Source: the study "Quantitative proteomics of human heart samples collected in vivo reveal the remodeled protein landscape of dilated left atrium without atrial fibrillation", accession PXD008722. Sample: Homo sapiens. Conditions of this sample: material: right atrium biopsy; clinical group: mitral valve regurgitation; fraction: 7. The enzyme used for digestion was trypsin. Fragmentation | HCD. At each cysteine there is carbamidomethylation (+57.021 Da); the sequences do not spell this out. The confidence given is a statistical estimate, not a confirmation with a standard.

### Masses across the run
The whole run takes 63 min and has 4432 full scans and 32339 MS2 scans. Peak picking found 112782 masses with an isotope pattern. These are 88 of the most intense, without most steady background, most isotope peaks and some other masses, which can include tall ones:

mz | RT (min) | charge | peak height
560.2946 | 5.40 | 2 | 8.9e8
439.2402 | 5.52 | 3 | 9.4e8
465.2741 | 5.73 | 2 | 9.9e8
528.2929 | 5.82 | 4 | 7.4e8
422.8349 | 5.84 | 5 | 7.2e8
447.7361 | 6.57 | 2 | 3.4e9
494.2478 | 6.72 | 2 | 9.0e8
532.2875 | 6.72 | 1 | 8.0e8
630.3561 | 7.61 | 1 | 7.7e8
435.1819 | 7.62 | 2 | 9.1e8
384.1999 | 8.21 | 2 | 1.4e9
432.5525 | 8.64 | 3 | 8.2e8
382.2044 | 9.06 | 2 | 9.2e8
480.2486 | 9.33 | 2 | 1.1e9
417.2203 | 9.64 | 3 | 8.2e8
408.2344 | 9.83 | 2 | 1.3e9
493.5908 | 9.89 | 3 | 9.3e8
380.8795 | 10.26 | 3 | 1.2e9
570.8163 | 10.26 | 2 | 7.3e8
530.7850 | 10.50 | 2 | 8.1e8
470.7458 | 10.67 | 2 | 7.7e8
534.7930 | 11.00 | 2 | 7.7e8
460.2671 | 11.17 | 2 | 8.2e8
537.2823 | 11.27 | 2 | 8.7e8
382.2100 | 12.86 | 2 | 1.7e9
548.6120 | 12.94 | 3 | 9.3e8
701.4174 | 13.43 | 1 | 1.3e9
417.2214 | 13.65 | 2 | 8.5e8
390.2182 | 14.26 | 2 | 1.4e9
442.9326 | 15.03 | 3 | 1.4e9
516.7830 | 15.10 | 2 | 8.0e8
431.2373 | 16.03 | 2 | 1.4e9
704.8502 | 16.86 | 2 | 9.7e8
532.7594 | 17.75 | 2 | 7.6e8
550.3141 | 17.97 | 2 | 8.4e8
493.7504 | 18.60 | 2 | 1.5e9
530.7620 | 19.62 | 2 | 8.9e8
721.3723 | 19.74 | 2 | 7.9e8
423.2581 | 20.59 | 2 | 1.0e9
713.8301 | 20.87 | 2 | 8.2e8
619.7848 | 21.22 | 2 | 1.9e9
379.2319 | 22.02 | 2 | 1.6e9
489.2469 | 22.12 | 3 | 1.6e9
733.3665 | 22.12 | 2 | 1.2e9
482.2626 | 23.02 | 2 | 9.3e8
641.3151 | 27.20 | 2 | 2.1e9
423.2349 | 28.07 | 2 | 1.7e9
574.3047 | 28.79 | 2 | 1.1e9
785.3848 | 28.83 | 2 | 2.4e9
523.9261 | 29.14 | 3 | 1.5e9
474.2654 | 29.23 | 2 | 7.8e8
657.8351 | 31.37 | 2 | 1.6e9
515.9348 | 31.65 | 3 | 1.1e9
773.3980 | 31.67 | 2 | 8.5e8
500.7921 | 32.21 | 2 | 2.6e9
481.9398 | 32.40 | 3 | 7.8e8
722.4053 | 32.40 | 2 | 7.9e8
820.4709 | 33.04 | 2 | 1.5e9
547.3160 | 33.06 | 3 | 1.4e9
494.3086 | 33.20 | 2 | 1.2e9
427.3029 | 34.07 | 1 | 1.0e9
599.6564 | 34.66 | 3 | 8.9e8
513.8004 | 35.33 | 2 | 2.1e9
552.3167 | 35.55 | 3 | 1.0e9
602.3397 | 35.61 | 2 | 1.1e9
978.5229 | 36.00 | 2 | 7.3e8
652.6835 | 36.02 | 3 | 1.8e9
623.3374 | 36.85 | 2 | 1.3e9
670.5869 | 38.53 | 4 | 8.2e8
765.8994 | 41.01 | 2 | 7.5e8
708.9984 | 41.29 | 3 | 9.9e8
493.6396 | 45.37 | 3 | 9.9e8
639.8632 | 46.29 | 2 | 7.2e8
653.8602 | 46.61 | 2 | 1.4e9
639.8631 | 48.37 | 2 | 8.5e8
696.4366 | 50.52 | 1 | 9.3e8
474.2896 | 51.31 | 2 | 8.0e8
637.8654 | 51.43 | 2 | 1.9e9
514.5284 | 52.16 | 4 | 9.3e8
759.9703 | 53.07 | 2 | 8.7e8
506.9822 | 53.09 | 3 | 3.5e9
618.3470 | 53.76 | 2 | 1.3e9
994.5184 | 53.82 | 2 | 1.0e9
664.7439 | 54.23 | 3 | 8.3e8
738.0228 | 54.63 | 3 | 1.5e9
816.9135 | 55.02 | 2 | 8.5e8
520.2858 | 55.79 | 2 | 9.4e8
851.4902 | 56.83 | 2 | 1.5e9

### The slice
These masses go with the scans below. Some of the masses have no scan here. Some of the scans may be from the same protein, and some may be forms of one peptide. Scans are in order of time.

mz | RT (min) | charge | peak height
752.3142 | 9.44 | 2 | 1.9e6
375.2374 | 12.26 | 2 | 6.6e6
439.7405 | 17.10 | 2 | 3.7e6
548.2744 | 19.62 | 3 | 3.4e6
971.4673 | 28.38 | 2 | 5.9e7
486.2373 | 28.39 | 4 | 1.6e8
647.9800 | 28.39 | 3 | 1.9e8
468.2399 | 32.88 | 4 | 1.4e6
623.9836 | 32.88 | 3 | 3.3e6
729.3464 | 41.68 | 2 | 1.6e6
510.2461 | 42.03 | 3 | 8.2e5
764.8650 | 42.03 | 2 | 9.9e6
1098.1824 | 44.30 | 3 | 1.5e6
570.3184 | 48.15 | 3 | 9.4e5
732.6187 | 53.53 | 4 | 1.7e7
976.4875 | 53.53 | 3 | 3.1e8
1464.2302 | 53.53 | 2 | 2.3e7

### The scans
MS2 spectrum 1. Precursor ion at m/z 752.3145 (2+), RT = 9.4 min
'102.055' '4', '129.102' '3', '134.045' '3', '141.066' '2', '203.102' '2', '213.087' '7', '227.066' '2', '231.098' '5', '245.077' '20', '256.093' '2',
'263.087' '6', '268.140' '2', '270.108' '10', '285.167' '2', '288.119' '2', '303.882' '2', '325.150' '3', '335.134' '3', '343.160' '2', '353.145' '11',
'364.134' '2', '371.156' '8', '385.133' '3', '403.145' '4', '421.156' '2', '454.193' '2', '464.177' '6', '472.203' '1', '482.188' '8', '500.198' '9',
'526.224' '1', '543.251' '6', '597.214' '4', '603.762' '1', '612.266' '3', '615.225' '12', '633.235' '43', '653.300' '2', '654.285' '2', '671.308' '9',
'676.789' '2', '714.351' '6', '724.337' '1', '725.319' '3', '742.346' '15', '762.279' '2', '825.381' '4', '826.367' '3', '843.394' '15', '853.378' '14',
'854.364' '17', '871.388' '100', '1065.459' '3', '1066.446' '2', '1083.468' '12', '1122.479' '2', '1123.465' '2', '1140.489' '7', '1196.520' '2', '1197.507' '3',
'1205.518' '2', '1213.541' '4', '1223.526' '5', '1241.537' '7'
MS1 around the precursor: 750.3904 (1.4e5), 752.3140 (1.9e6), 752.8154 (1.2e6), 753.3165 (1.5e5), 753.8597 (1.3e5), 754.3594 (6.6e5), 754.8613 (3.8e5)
Labelled peaks: 134.05 y1 +D, 263.09 y2 +E, 364.13 y3 +T, 421.16 y4 +G, 633.24 y6 +PD, 762.28 y7 +E, 285.17 b2 +QR, 543.25 b4 +EE, 671.31 b5 +Q, 742.35 b6 +A, 871.39 b7 +E, 1083.47 b9 +PD, 1140.49 b10 +G, 1241.54 b11 +T, 245.08 y2-H2O, 403.15 y4-H2O, 615.23 y6-H2O, 268.14 b2-NH3, 526.22 b4-NH3, 653.30 b5-H2O, 654.29 b5-NH3, 724.34 b6-H2O, 725.32 b6-NH3, 853.38 b7-H2O, 854.36 b7-NH3, 1065.46 b9-H2O, 1066.45 b9-NH3, 1122.48 b10-H2O, 1123.47 b10-NH3, 1223.53 b11-H2O, 612.27 b11-H2O++, 676.79 b12-H2O++, 714.35 a6, 843.39 a7, 1213.54 a11, 203.10 internal-TE-CO, 213.09 internal-PD, 231.10 internal-TE, 270.11 internal-PDG, 288.12 internal-GTE, 371.16 internal-PDGT, 500.20 internal-PDGTE, 102.06 imm. E
ID: QREEQAEPDGTED - firm
Source protein: Myosin-6 (MYH6, P13533)

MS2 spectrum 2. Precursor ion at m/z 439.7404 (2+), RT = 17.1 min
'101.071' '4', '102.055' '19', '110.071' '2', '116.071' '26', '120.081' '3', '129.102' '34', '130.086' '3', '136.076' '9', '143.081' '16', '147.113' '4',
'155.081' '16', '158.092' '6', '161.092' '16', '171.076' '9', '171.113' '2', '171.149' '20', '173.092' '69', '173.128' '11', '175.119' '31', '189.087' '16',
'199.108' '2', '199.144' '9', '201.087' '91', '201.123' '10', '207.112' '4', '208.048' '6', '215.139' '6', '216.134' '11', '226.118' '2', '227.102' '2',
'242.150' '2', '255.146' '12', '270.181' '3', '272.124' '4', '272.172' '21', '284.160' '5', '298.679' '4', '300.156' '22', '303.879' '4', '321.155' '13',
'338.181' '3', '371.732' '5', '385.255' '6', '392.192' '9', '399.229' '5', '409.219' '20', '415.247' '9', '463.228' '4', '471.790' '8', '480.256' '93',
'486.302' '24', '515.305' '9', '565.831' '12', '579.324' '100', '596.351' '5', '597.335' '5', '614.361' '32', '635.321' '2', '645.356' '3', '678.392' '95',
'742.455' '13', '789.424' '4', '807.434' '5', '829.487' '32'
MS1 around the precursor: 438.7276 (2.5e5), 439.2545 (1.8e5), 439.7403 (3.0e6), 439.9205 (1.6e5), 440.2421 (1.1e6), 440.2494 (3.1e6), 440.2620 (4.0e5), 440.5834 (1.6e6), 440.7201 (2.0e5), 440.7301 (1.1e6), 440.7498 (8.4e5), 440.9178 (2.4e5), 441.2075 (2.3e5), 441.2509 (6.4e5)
Labelled peaks: 175.12 y1 +R, 338.18 y2 +Y, 409.22 y3 +A, 480.26 y4 +A, 579.32 y5 +V, 678.39 y6 +V, 807.43 y7 +E, 201.09 b2 +AE, 300.16 b3 +V, 158.09 y1-NH3, 321.16 y2-NH3, 392.19 y3-NH3, 463.23 y4-NH3, 789.42 y7-H2O, 173.09 a2, 143.08 internal-AA, 171.11 internal-VA, 171.15 internal-VV-CO, 199.14 internal-VV, 242.15 internal-VAA, 270.18 internal-VVA, 102.06 imm. E, 136.08 imm. Y
ID: AEVVAAYR - firm
Source protein: Myosin-6 (MYH6, P13533)

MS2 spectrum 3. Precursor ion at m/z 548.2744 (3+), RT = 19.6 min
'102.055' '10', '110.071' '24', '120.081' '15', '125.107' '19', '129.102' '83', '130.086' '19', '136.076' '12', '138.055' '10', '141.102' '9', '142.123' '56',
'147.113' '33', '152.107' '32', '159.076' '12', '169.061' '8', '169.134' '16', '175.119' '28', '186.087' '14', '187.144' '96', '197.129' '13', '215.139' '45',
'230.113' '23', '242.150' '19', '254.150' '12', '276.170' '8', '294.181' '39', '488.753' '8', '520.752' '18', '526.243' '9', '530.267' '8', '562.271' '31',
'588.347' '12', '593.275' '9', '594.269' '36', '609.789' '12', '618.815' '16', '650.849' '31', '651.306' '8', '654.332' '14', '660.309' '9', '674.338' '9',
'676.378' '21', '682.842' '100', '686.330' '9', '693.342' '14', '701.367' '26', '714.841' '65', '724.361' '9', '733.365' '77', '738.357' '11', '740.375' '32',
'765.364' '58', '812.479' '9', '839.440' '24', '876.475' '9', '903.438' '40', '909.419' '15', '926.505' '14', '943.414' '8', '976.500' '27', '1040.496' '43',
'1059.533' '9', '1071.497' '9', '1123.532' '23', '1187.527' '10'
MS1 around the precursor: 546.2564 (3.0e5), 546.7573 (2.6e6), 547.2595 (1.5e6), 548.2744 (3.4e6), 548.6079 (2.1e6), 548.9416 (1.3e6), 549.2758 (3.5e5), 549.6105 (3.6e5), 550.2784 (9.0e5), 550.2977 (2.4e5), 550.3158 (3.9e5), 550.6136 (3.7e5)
Labelled peaks: 147.11 y1 +K, 294.18 y2 +F, 1040.50 y8, 520.75 y8++, 1187.53 y9 +M[Oxidation], 594.27 y9++, 686.33 y11++ +AI, 714.84 y12++ +G, 765.36 y13++ +T, 215.14 b2 +LT, 740.38 b7, 903.44 b8 +Y, 129.10 y1-H2O, 130.09 y1-NH3, 276.17 y2-H2O, 676.38 y6-CH4SO, 839.44 y7-CH4SO, 976.50 y8-CH4SO, 488.75 y8-CH4SO++, 1123.53 y9-CH4SO, 562.27 y9-CH4SO++, 654.33 y11-CH4SO++, 682.84 y12-CH4SO++, 733.37 y13-CH4SO++, 197.13 b2-H2O, 254.15 b3-H2O, 187.14 a2, 230.11 internal-TGA, 242.15 internal-GAI, 110.07 imm. H, 120.08 imm. F, 136.08 imm. Y
ID: LTGAIM[Oxidation]HYGNM[Oxidation]KFK - firm
Source protein: Myosin-6 (MYH6, P13533)

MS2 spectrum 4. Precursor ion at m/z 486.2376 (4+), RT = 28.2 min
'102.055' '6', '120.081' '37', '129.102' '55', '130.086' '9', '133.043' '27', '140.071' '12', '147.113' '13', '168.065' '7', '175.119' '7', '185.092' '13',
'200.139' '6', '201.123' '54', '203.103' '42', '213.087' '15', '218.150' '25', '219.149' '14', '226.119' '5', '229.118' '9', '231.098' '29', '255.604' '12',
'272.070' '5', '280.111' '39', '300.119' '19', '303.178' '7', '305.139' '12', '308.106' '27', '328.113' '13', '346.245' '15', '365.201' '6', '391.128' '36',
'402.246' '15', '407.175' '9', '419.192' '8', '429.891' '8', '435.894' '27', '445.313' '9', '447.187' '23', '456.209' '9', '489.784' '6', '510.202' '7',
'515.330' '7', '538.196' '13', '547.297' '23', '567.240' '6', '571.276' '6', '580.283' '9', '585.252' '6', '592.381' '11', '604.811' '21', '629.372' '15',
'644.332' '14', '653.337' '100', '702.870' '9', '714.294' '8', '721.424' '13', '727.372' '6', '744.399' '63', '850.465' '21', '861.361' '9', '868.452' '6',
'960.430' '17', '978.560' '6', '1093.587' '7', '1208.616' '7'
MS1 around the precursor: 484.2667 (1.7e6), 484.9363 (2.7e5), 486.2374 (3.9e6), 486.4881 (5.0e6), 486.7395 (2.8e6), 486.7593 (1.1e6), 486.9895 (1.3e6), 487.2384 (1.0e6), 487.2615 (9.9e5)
Labelled peaks: 147.11 y1 +K, 218.15 y2 +A, 346.25 y3 +K, 445.31 y4 +V, 592.38 y5 +F, 721.42 y6 +E, 850.47 y7 +E, 978.56 y8 +K, 489.78 y8++, 1093.59 y9 +D, 547.30 y9++, 365.20 y9+++, 1208.62 y10 +D, 604.81 y10++, 653.34 y11++ +P, 435.89 y11+++, 702.87 y12++ +V, 231.10 b2 +TE, 391.13 b3 +C, 538.20 b4 +F, 129.10 y1-H2O, 130.09 y1-NH3, 200.14 y2-H2O, 201.12 y2-NH3, 644.33 y11-H2O++, 213.09 b2-H2O, 203.10 a2, 510.20 a4, 280.11 internal-CF-CO, 308.11 internal-CF, 328.11 internal-PDD, 407.18 internal-CFV, 456.21 internal-PDDK, 585.25 internal-PDDKE, 714.29 internal-PDDKEE, 102.06 imm. E, 120.08 imm. F, 133.04 imm. C(cam)
ID: TECFVPDDKEEFVKAK - firm
Source protein: Myosin-6 (MYH6, P13533)

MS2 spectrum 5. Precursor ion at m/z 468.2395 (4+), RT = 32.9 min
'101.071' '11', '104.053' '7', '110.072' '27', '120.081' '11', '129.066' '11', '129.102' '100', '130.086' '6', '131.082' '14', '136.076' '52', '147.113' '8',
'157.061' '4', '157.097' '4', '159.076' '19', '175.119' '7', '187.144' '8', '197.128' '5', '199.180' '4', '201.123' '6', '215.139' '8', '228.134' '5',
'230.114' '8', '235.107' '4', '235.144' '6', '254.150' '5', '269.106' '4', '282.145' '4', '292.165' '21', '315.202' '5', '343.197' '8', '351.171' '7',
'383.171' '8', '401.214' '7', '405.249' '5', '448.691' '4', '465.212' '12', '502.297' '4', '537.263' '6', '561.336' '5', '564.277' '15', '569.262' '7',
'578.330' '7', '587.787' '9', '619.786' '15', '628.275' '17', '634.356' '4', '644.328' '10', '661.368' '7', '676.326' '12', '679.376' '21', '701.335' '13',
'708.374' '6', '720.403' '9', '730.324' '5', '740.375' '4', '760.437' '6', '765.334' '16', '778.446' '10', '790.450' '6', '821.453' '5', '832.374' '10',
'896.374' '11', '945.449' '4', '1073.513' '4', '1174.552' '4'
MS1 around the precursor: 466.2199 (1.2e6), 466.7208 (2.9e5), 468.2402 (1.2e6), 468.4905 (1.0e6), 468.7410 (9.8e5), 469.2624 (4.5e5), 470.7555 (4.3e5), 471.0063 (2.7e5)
Labelled peaks: 147.11 y1 +K, 465.21 y4 +GNM[Oxidation], 628.28 y5 +Y, 765.33 y6 +H, 383.17 y6++, 896.37 y7 +M, 448.69 y7++, 569.26 y10++ +GAI, 619.79 y11++ +T, 676.33 y12++ +L, 740.38 y13++ +K, 129.07 b2 +AG, 228.13 b3 +V, 790.45 b8, 129.10 y1-H2O, 130.09 y1-NH3, 401.21 y4-CH4SO, 564.28 y5-CH4SO, 701.34 y6-CH4SO, 351.17 y6-CH4SO++, 832.37 y7-CH4SO, 1073.51 y10-CH4SO, 537.26 y10-CH4SO++, 587.79 y11-CH4SO++, 644.33 y12-CH4SO++, 708.37 y13-CH4SO++, 101.07 a2, 230.11 internal-TGA, 343.20 internal-LTGA, 405.25 internal-YKL, 104.05 imm. M, 110.07 imm. H, 136.08 imm. Y
ID: AGVYKLTGAIMHYGNM[Oxidation]K - firm
Source protein: Myosin-6 (MYH6, P13533)

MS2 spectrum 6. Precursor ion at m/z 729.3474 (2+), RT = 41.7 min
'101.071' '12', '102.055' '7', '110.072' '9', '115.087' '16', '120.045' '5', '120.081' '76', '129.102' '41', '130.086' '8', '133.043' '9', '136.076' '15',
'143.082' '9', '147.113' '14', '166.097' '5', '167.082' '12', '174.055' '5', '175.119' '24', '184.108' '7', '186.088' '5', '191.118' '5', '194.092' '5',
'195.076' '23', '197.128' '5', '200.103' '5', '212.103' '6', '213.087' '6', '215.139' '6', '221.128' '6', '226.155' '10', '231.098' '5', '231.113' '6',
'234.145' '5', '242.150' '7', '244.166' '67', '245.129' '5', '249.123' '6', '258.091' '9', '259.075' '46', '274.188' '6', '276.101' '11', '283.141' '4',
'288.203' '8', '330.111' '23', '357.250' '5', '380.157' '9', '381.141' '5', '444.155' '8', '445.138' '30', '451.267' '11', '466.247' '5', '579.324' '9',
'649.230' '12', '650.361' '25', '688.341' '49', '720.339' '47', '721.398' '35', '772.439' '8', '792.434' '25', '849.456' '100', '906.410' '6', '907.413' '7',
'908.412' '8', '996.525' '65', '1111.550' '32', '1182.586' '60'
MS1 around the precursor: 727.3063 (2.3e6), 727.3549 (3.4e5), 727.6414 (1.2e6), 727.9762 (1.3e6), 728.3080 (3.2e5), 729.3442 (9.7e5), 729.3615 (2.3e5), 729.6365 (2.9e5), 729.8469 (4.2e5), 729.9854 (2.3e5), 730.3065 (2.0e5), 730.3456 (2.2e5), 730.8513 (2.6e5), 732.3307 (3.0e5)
Labelled peaks: 175.12 y1 +R, 288.20 y2 +L, 451.27 y3 +Y, 579.32 y4 +Q, 650.36 y5 +A, 721.40 y6 +A, 792.43 y7 +A, 849.46 y8 +G, 996.53 y9 +F, 1111.55 y10 +D, 1182.59 y11 +A, 276.10 b2 +QM[Oxidation], 212.10 b2-CH4SO, 258.09 b2-H2O, 259.08 b2-NH3, 283.14 b3-CH4SO, 330.11 b3-NH3, 444.16 b4-H2O, 445.14 b4-NH3, 649.23 b6-NH3, 101.07 a1, 720.34 prec-H2O++, 115.09 internal-AA-CO, 143.08 internal-AA, 200.10 internal-AQ, 120.08 imm. F, 136.08 imm. Y
ID: QM[Oxidation]ADFGAAAQYLR - firm
Source protein: Myosin-6 (MYH6, P13533)

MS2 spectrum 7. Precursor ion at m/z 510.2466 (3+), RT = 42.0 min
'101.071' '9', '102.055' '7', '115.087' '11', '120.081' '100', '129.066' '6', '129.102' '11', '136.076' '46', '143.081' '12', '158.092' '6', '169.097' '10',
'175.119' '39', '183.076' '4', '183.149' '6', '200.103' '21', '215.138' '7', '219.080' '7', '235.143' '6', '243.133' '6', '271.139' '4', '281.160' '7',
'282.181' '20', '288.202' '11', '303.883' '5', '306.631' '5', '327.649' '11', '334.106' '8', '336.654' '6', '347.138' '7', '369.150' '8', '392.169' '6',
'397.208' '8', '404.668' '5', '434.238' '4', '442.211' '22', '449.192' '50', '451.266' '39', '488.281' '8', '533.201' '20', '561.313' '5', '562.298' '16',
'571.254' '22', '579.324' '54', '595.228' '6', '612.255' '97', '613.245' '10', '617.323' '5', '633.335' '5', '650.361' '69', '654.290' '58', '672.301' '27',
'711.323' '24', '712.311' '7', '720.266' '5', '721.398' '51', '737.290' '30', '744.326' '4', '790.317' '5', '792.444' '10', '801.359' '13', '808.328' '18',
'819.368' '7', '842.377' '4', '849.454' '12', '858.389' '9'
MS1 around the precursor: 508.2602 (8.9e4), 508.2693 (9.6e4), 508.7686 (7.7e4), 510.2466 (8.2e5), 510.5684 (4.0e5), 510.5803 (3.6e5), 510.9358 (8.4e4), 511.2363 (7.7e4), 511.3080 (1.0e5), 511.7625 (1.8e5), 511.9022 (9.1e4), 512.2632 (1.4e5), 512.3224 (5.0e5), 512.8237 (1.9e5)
Compared with scan 6, this peptide measures about 71.04 Da heavier. The peaks in common include scan 6's y1, y2, y3, y4, y5, y6 and y8. Moved by the same mass: scan 6's b2 to 347.14 (b3 here).
Labelled peaks: 175.12 y1 +R, 288.20 y2 +L, 451.27 y3 +Y, 579.32 y4 +Q, 650.36 y5 +A, 721.40 y6 +A, 849.45 y8 +GA, 200.10 b2 +AQ, 347.14 b3 +M[Oxidation], 533.20 b5 +AD, 737.29 b7 +FG, 808.33 b8 +A, 158.09 y1-NH3, 434.24 y3-NH3, 561.31 y4-H2O, 562.30 y4-NH3, 633.34 y5-NH3, 183.08 b2-NH3, 720.27 b7-NH3, 744.33 b8-CH4SO, 790.32 b8-H2O, 115.09 internal-AA-CO, 129.07 internal-GA, 143.08 internal-AA, 219.08 internal-M[Oxidation]A, 271.14 internal-AAQ, 334.11 internal-M[Oxidation]AD, 101.07 imm. Q, 120.08 imm. F, 136.08 imm. Y
ID: AQM[Oxidation]ADFGAAAQYLR - firm
Source protein: Myosin-6 (MYH6, P13533)

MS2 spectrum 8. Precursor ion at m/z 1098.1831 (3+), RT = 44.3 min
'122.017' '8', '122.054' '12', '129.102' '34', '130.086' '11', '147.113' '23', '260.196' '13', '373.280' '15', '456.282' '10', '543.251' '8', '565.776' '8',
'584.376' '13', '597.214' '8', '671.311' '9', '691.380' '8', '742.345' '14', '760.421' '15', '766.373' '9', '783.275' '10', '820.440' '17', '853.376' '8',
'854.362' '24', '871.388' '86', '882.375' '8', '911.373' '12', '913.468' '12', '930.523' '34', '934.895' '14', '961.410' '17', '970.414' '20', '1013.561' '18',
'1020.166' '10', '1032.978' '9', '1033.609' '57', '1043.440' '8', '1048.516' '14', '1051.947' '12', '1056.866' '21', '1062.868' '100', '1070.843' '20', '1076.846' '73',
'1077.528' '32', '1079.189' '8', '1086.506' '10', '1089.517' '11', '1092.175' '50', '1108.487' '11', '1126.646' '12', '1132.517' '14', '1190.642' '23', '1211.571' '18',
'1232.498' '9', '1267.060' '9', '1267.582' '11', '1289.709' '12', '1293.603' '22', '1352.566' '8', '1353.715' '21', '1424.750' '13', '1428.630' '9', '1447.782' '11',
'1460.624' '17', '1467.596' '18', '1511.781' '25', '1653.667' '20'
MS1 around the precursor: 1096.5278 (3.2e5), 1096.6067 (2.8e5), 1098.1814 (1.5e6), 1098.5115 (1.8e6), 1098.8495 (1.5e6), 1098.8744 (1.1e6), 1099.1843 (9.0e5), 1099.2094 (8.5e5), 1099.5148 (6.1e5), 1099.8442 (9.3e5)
Labelled peaks: 147.11 y1 +K, 260.20 y2 +L, 373.28 y3 +L, 760.42 y7, 930.52 y9 +GL, 1190.64 y11 +LM[Oxidation], 1353.72 y12 +Y, 1424.75 y13 +A, 1511.78 y14 +S, 820.44 y15++ +K, 913.47 y17++ +AD, 1211.57 y23++, 543.25 b4, 671.31 b5 +Q, 742.35 b6 +A, 871.39 b7 +E, 1352.57 b12, 1467.60 b13 +D, 1653.67 b15 +AD, 934.90 b17++ +KS, 970.41 b18++ +A, 1051.95 b19++ +Y, 1108.49 b20++ +L, 1267.06 b23++ +M[Oxidation]GL, 1460.62 b27++, 129.10 y1-H2O, 130.09 y1-NH3, 1013.56 y10-CH4SO, 1126.65 y11-CH4SO, 1289.71 y12-CH4SO, 1447.78 y14-CH4SO, 1267.58 y24-NH3++, 853.38 b7-H2O, 854.36 b7-NH3, 882.38 b16-H2O++, 961.41 b18-H2O++, 1043.44 b19-NH3++, 1076.85 prec-CH4SO+++, 1092.18 prec-H2O+++, 597.21 internal-PD[Dehydrated]GTED
ID: QREEQAEPD[Dehydrated]GTEDADKSAYLM[Oxidation]GLNSADLLK - tentative / QREEQAEPDGT[Dehydrated]EDADKSAYLM[Oxidation]GLNSADLLK - speculative / QREEQAEPDGTED[Dehydrated]ADKSAYLM[Oxidation]GLNSADLLK - speculative
The doubt is over which residue is modified.
Source protein: Myosin-6 (MYH6, P13533)

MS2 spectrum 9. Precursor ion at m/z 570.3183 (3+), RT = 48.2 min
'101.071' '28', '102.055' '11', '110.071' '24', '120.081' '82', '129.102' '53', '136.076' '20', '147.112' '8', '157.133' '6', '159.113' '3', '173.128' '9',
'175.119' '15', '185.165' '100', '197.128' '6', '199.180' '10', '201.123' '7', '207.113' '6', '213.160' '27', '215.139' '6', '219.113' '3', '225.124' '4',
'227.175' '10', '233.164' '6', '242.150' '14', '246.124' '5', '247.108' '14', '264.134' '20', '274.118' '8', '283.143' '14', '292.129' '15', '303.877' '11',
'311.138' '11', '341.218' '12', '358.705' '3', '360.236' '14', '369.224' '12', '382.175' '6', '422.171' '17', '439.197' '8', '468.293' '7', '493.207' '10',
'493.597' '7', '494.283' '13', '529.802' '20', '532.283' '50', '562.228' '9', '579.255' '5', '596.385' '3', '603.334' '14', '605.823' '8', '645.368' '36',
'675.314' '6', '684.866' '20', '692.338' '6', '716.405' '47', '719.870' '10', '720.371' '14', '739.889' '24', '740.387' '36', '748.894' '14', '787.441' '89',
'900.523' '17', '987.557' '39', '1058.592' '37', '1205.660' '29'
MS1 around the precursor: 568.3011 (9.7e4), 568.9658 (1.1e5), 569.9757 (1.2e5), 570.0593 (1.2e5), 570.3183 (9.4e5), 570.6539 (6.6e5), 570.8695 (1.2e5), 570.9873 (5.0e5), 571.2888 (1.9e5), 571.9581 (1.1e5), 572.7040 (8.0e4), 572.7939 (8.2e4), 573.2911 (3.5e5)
Labelled peaks: 147.11 y1 +K, 360.24 y3 +RG, 532.28 y5 +GD, 645.37 y6 +I, 716.41 y7 +A, 358.71 y7++, 787.44 y8 +A, 900.52 y9 +I, 987.56 y10 +S, 494.28 y10++, 1058.59 y11 +A, 529.80 y11++, 1205.66 y12 +F, 603.33 y12++, 684.87 y13++ +Y, 748.89 y14++ +Q, 213.16 b2 +VI, 341.22 b3 +Q, 129.10 y1-H2O, 739.89 y14-H2O++, 740.39 y14-NH3++, 185.17 a2, 173.13 internal-SI-CO, 201.12 internal-SI, 219.11 internal-FA, 242.15 internal-IQ, 264.13 internal-QY-CO, 283.14 internal-YF-CO, 292.13 internal-QY, 311.14 internal-YF, 382.18 internal-YFA, 439.20 internal-QYF, 101.07 imm. Q, 120.08 imm. F, 136.08 imm. Y
ID: VIQYFASIAAIGDRGK - firm
Source protein: Myosin-6 (MYH6, P13533)

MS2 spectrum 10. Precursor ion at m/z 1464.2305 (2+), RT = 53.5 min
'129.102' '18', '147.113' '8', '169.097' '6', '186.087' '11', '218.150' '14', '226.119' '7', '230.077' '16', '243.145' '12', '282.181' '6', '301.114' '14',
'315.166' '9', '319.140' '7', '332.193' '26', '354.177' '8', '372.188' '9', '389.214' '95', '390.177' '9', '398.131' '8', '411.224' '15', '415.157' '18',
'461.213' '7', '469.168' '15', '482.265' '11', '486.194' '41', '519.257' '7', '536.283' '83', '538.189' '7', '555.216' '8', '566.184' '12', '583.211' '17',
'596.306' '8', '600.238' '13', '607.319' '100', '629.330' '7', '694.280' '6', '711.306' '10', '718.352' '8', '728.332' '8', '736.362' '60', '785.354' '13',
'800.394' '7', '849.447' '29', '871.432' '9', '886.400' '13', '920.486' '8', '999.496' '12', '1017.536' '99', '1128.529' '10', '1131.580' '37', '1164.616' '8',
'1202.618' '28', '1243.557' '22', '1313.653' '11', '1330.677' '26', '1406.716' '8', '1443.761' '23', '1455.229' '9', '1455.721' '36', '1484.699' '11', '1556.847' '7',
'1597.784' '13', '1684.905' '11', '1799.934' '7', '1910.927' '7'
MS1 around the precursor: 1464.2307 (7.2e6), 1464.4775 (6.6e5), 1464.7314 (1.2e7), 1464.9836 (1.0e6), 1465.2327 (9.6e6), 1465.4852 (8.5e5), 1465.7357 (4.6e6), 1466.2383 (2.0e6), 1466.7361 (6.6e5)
Labelled peaks: 147.11 y1 +K, 218.15 y2 +A, 332.19 y3 +N, 389.21 y4 +G, 536.28 y5 +F, 607.32 y6 +A, 736.36 y7 +E, 849.45 y8 +L, 920.49 y9 +A, 1017.54 y10 +P, 1131.58 y11 +N, 1202.62 y12 +A, 1330.68 y13 +Q, 1443.76 y14 +I, 1556.85 y15 +I, 1684.91 y16 +Q, 1799.93 y17 +D, 1164.62 y22++, 1406.72 y27++, 230.08 b2 +DN, 301.11 b3 +A, 415.16 b4 +N, 486.19 b5 +A, 600.24 b6 +N, 728.33 b7 +K, 785.35 b8 +G, 886.40 b9 +T, 1128.53 b11 +LE, 1243.56 b12 +D, 1484.70 b14 +QI, 1597.78 b15 +I, 1910.93 b18 +QAN, 129.10 y1-H2O, 315.17 y3-NH3, 372.19 y4-NH3, 519.26 y5-NH3, 718.35 y7-H2O, 1313.65 y13-NH3, 398.13 b4-NH3, 469.17 b5-NH3, 583.21 b6-NH3, 711.31 b7-NH3, 1455.23 prec-H2O++, 1455.72 prec-NH3++, 169.10 internal-PA, 186.09 internal-NA, 243.15 internal-NK, 282.18 internal-PAL, 319.14 internal-FGN, 354.18 internal-ANPA, 390.18 internal-AFGN, 411.22 internal-PALE, 629.33 internal-PALEAF
ID: DNANANKGTLEDQIIQANPALEAFGNAK - firm
Source protein: Myosin-6 (MYH6, P13533)

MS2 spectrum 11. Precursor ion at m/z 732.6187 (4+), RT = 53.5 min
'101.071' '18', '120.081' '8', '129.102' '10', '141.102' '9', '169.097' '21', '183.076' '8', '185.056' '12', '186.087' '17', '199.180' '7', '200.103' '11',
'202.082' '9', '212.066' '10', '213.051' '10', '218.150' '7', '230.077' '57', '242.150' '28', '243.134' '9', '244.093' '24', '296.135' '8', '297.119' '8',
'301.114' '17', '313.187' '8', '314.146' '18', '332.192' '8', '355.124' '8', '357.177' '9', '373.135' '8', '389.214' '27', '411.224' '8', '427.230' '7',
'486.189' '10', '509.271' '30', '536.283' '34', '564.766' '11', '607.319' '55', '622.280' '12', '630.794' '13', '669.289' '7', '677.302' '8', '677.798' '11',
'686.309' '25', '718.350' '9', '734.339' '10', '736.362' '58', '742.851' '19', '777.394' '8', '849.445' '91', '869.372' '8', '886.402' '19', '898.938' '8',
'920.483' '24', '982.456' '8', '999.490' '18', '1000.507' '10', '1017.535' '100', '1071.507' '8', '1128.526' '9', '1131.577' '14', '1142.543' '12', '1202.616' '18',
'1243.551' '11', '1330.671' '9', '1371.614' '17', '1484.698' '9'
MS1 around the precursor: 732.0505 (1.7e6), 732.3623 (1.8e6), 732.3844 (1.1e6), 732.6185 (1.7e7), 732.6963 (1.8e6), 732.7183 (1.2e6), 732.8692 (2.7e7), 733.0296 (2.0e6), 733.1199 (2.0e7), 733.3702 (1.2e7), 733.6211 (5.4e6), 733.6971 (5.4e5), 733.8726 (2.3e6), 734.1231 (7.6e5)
The same neutral mass as scan 10, at another charge and at about the same time. Recurring here: scan 10's y6, y7, y8, y9, y10, y11, y12 and y13.
Labelled peaks: 218.15 y2 +AK, 332.19 y3 +N, 389.21 y4 +G, 536.28 y5 +F, 607.32 y6 +A, 736.36 y7 +E, 849.45 y8 +L, 920.48 y9 +A, 1017.54 y10 +P, 509.27 y10++, 1131.58 y11 +N, 1202.62 y12 +A, 1330.67 y13 +Q, 230.08 b2 +DN, 301.11 b3 +A, 486.19 b5 +NA, 886.40 b9, 999.49 b10 +L, 1128.53 b11 +E, 564.77 b11++, 1243.55 b12 +D, 622.28 b12++, 1371.61 b13 +Q, 686.31 b13++, 1484.70 b14 +I, 742.85 b14++, 898.94 b17++ +IQA, 129.10 y1-H2O, 718.35 y7-H2O, 1000.51 y10-NH3, 212.07 b2-H2O, 213.05 b2-NH3, 869.37 b9-NH3, 982.46 b10-NH3, 677.30 b13-H2O++, 677.80 b13-NH3++, 734.34 b14-NH3++, 202.08 a2, 141.10 internal-PA-CO, 169.10 internal-PA, 186.09 internal-NA, 200.10 internal-QA, 242.15 internal-QI, 243.13 internal-LE, 244.09 internal-DQ, 313.19 internal-IQA, 314.15 internal-QAN, 355.12 internal-EDQ-H2O, 357.18 internal-DQI, 373.14 internal-EDQ, 411.22 internal-PALE, 427.23 internal-IQAN, 101.07 imm. Q, 120.08 imm. F
ID: DNANANKGTLEDQIIQANPALEAFGNAK - firm
Source protein: Myosin-6 (MYH6, P13533)

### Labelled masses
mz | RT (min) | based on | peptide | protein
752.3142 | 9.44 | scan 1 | QREEQAEPDGTED | MYH6
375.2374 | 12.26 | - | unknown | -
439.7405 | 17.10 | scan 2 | AEVVAAYR | MYH6
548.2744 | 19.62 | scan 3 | LTGAIM[Oxidation]HYGNM[Oxidation]KFK | MYH6
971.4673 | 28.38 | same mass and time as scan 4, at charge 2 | TECFVPDDKEEFVKAK | MYH6
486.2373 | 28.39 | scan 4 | TECFVPDDKEEFVKAK | MYH6
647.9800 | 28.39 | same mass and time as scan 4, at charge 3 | TECFVPDDKEEFVKAK | MYH6
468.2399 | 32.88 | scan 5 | AGVYKLTGAIMHYGNM[Oxidation]K | MYH6
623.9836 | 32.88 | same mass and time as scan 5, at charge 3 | AGVYKLTGAIMHYGNM[Oxidation]K | MYH6
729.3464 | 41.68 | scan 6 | QM[Oxidation]ADFGAAAQYLR | MYH6
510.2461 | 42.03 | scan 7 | AQM[Oxidation]ADFGAAAQYLR | MYH6
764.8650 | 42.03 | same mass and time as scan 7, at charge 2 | AQM[Oxidation]ADFGAAAQYLR | MYH6
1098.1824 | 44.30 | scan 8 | QREEQAEPD[Dehydrated]GTEDADKSAYLM[Oxidation]GLNSADLLK (site uncertain) | MYH6
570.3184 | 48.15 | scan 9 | VIQYFASIAAIGDRGK | MYH6
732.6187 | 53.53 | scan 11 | DNANANKGTLEDQIIQANPALEAFGNAK | MYH6
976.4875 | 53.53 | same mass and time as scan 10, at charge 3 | DNANANKGTLEDQIIQANPALEAFGNAK | MYH6
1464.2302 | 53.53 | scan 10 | DNANANKGTLEDQIIQANPALEAFGNAK | MYH6

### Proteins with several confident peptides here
- Scans 1, 2, 3, 4, 5, 6, 7, 8, 9, 10 and 11: 10 peptides of Myosin-6 (MYH6, P13533). These scans cover residues 4-17, 35-50, 136-143, 191-206, 208-235, 348-366 and 369-398 of its 1939 residues.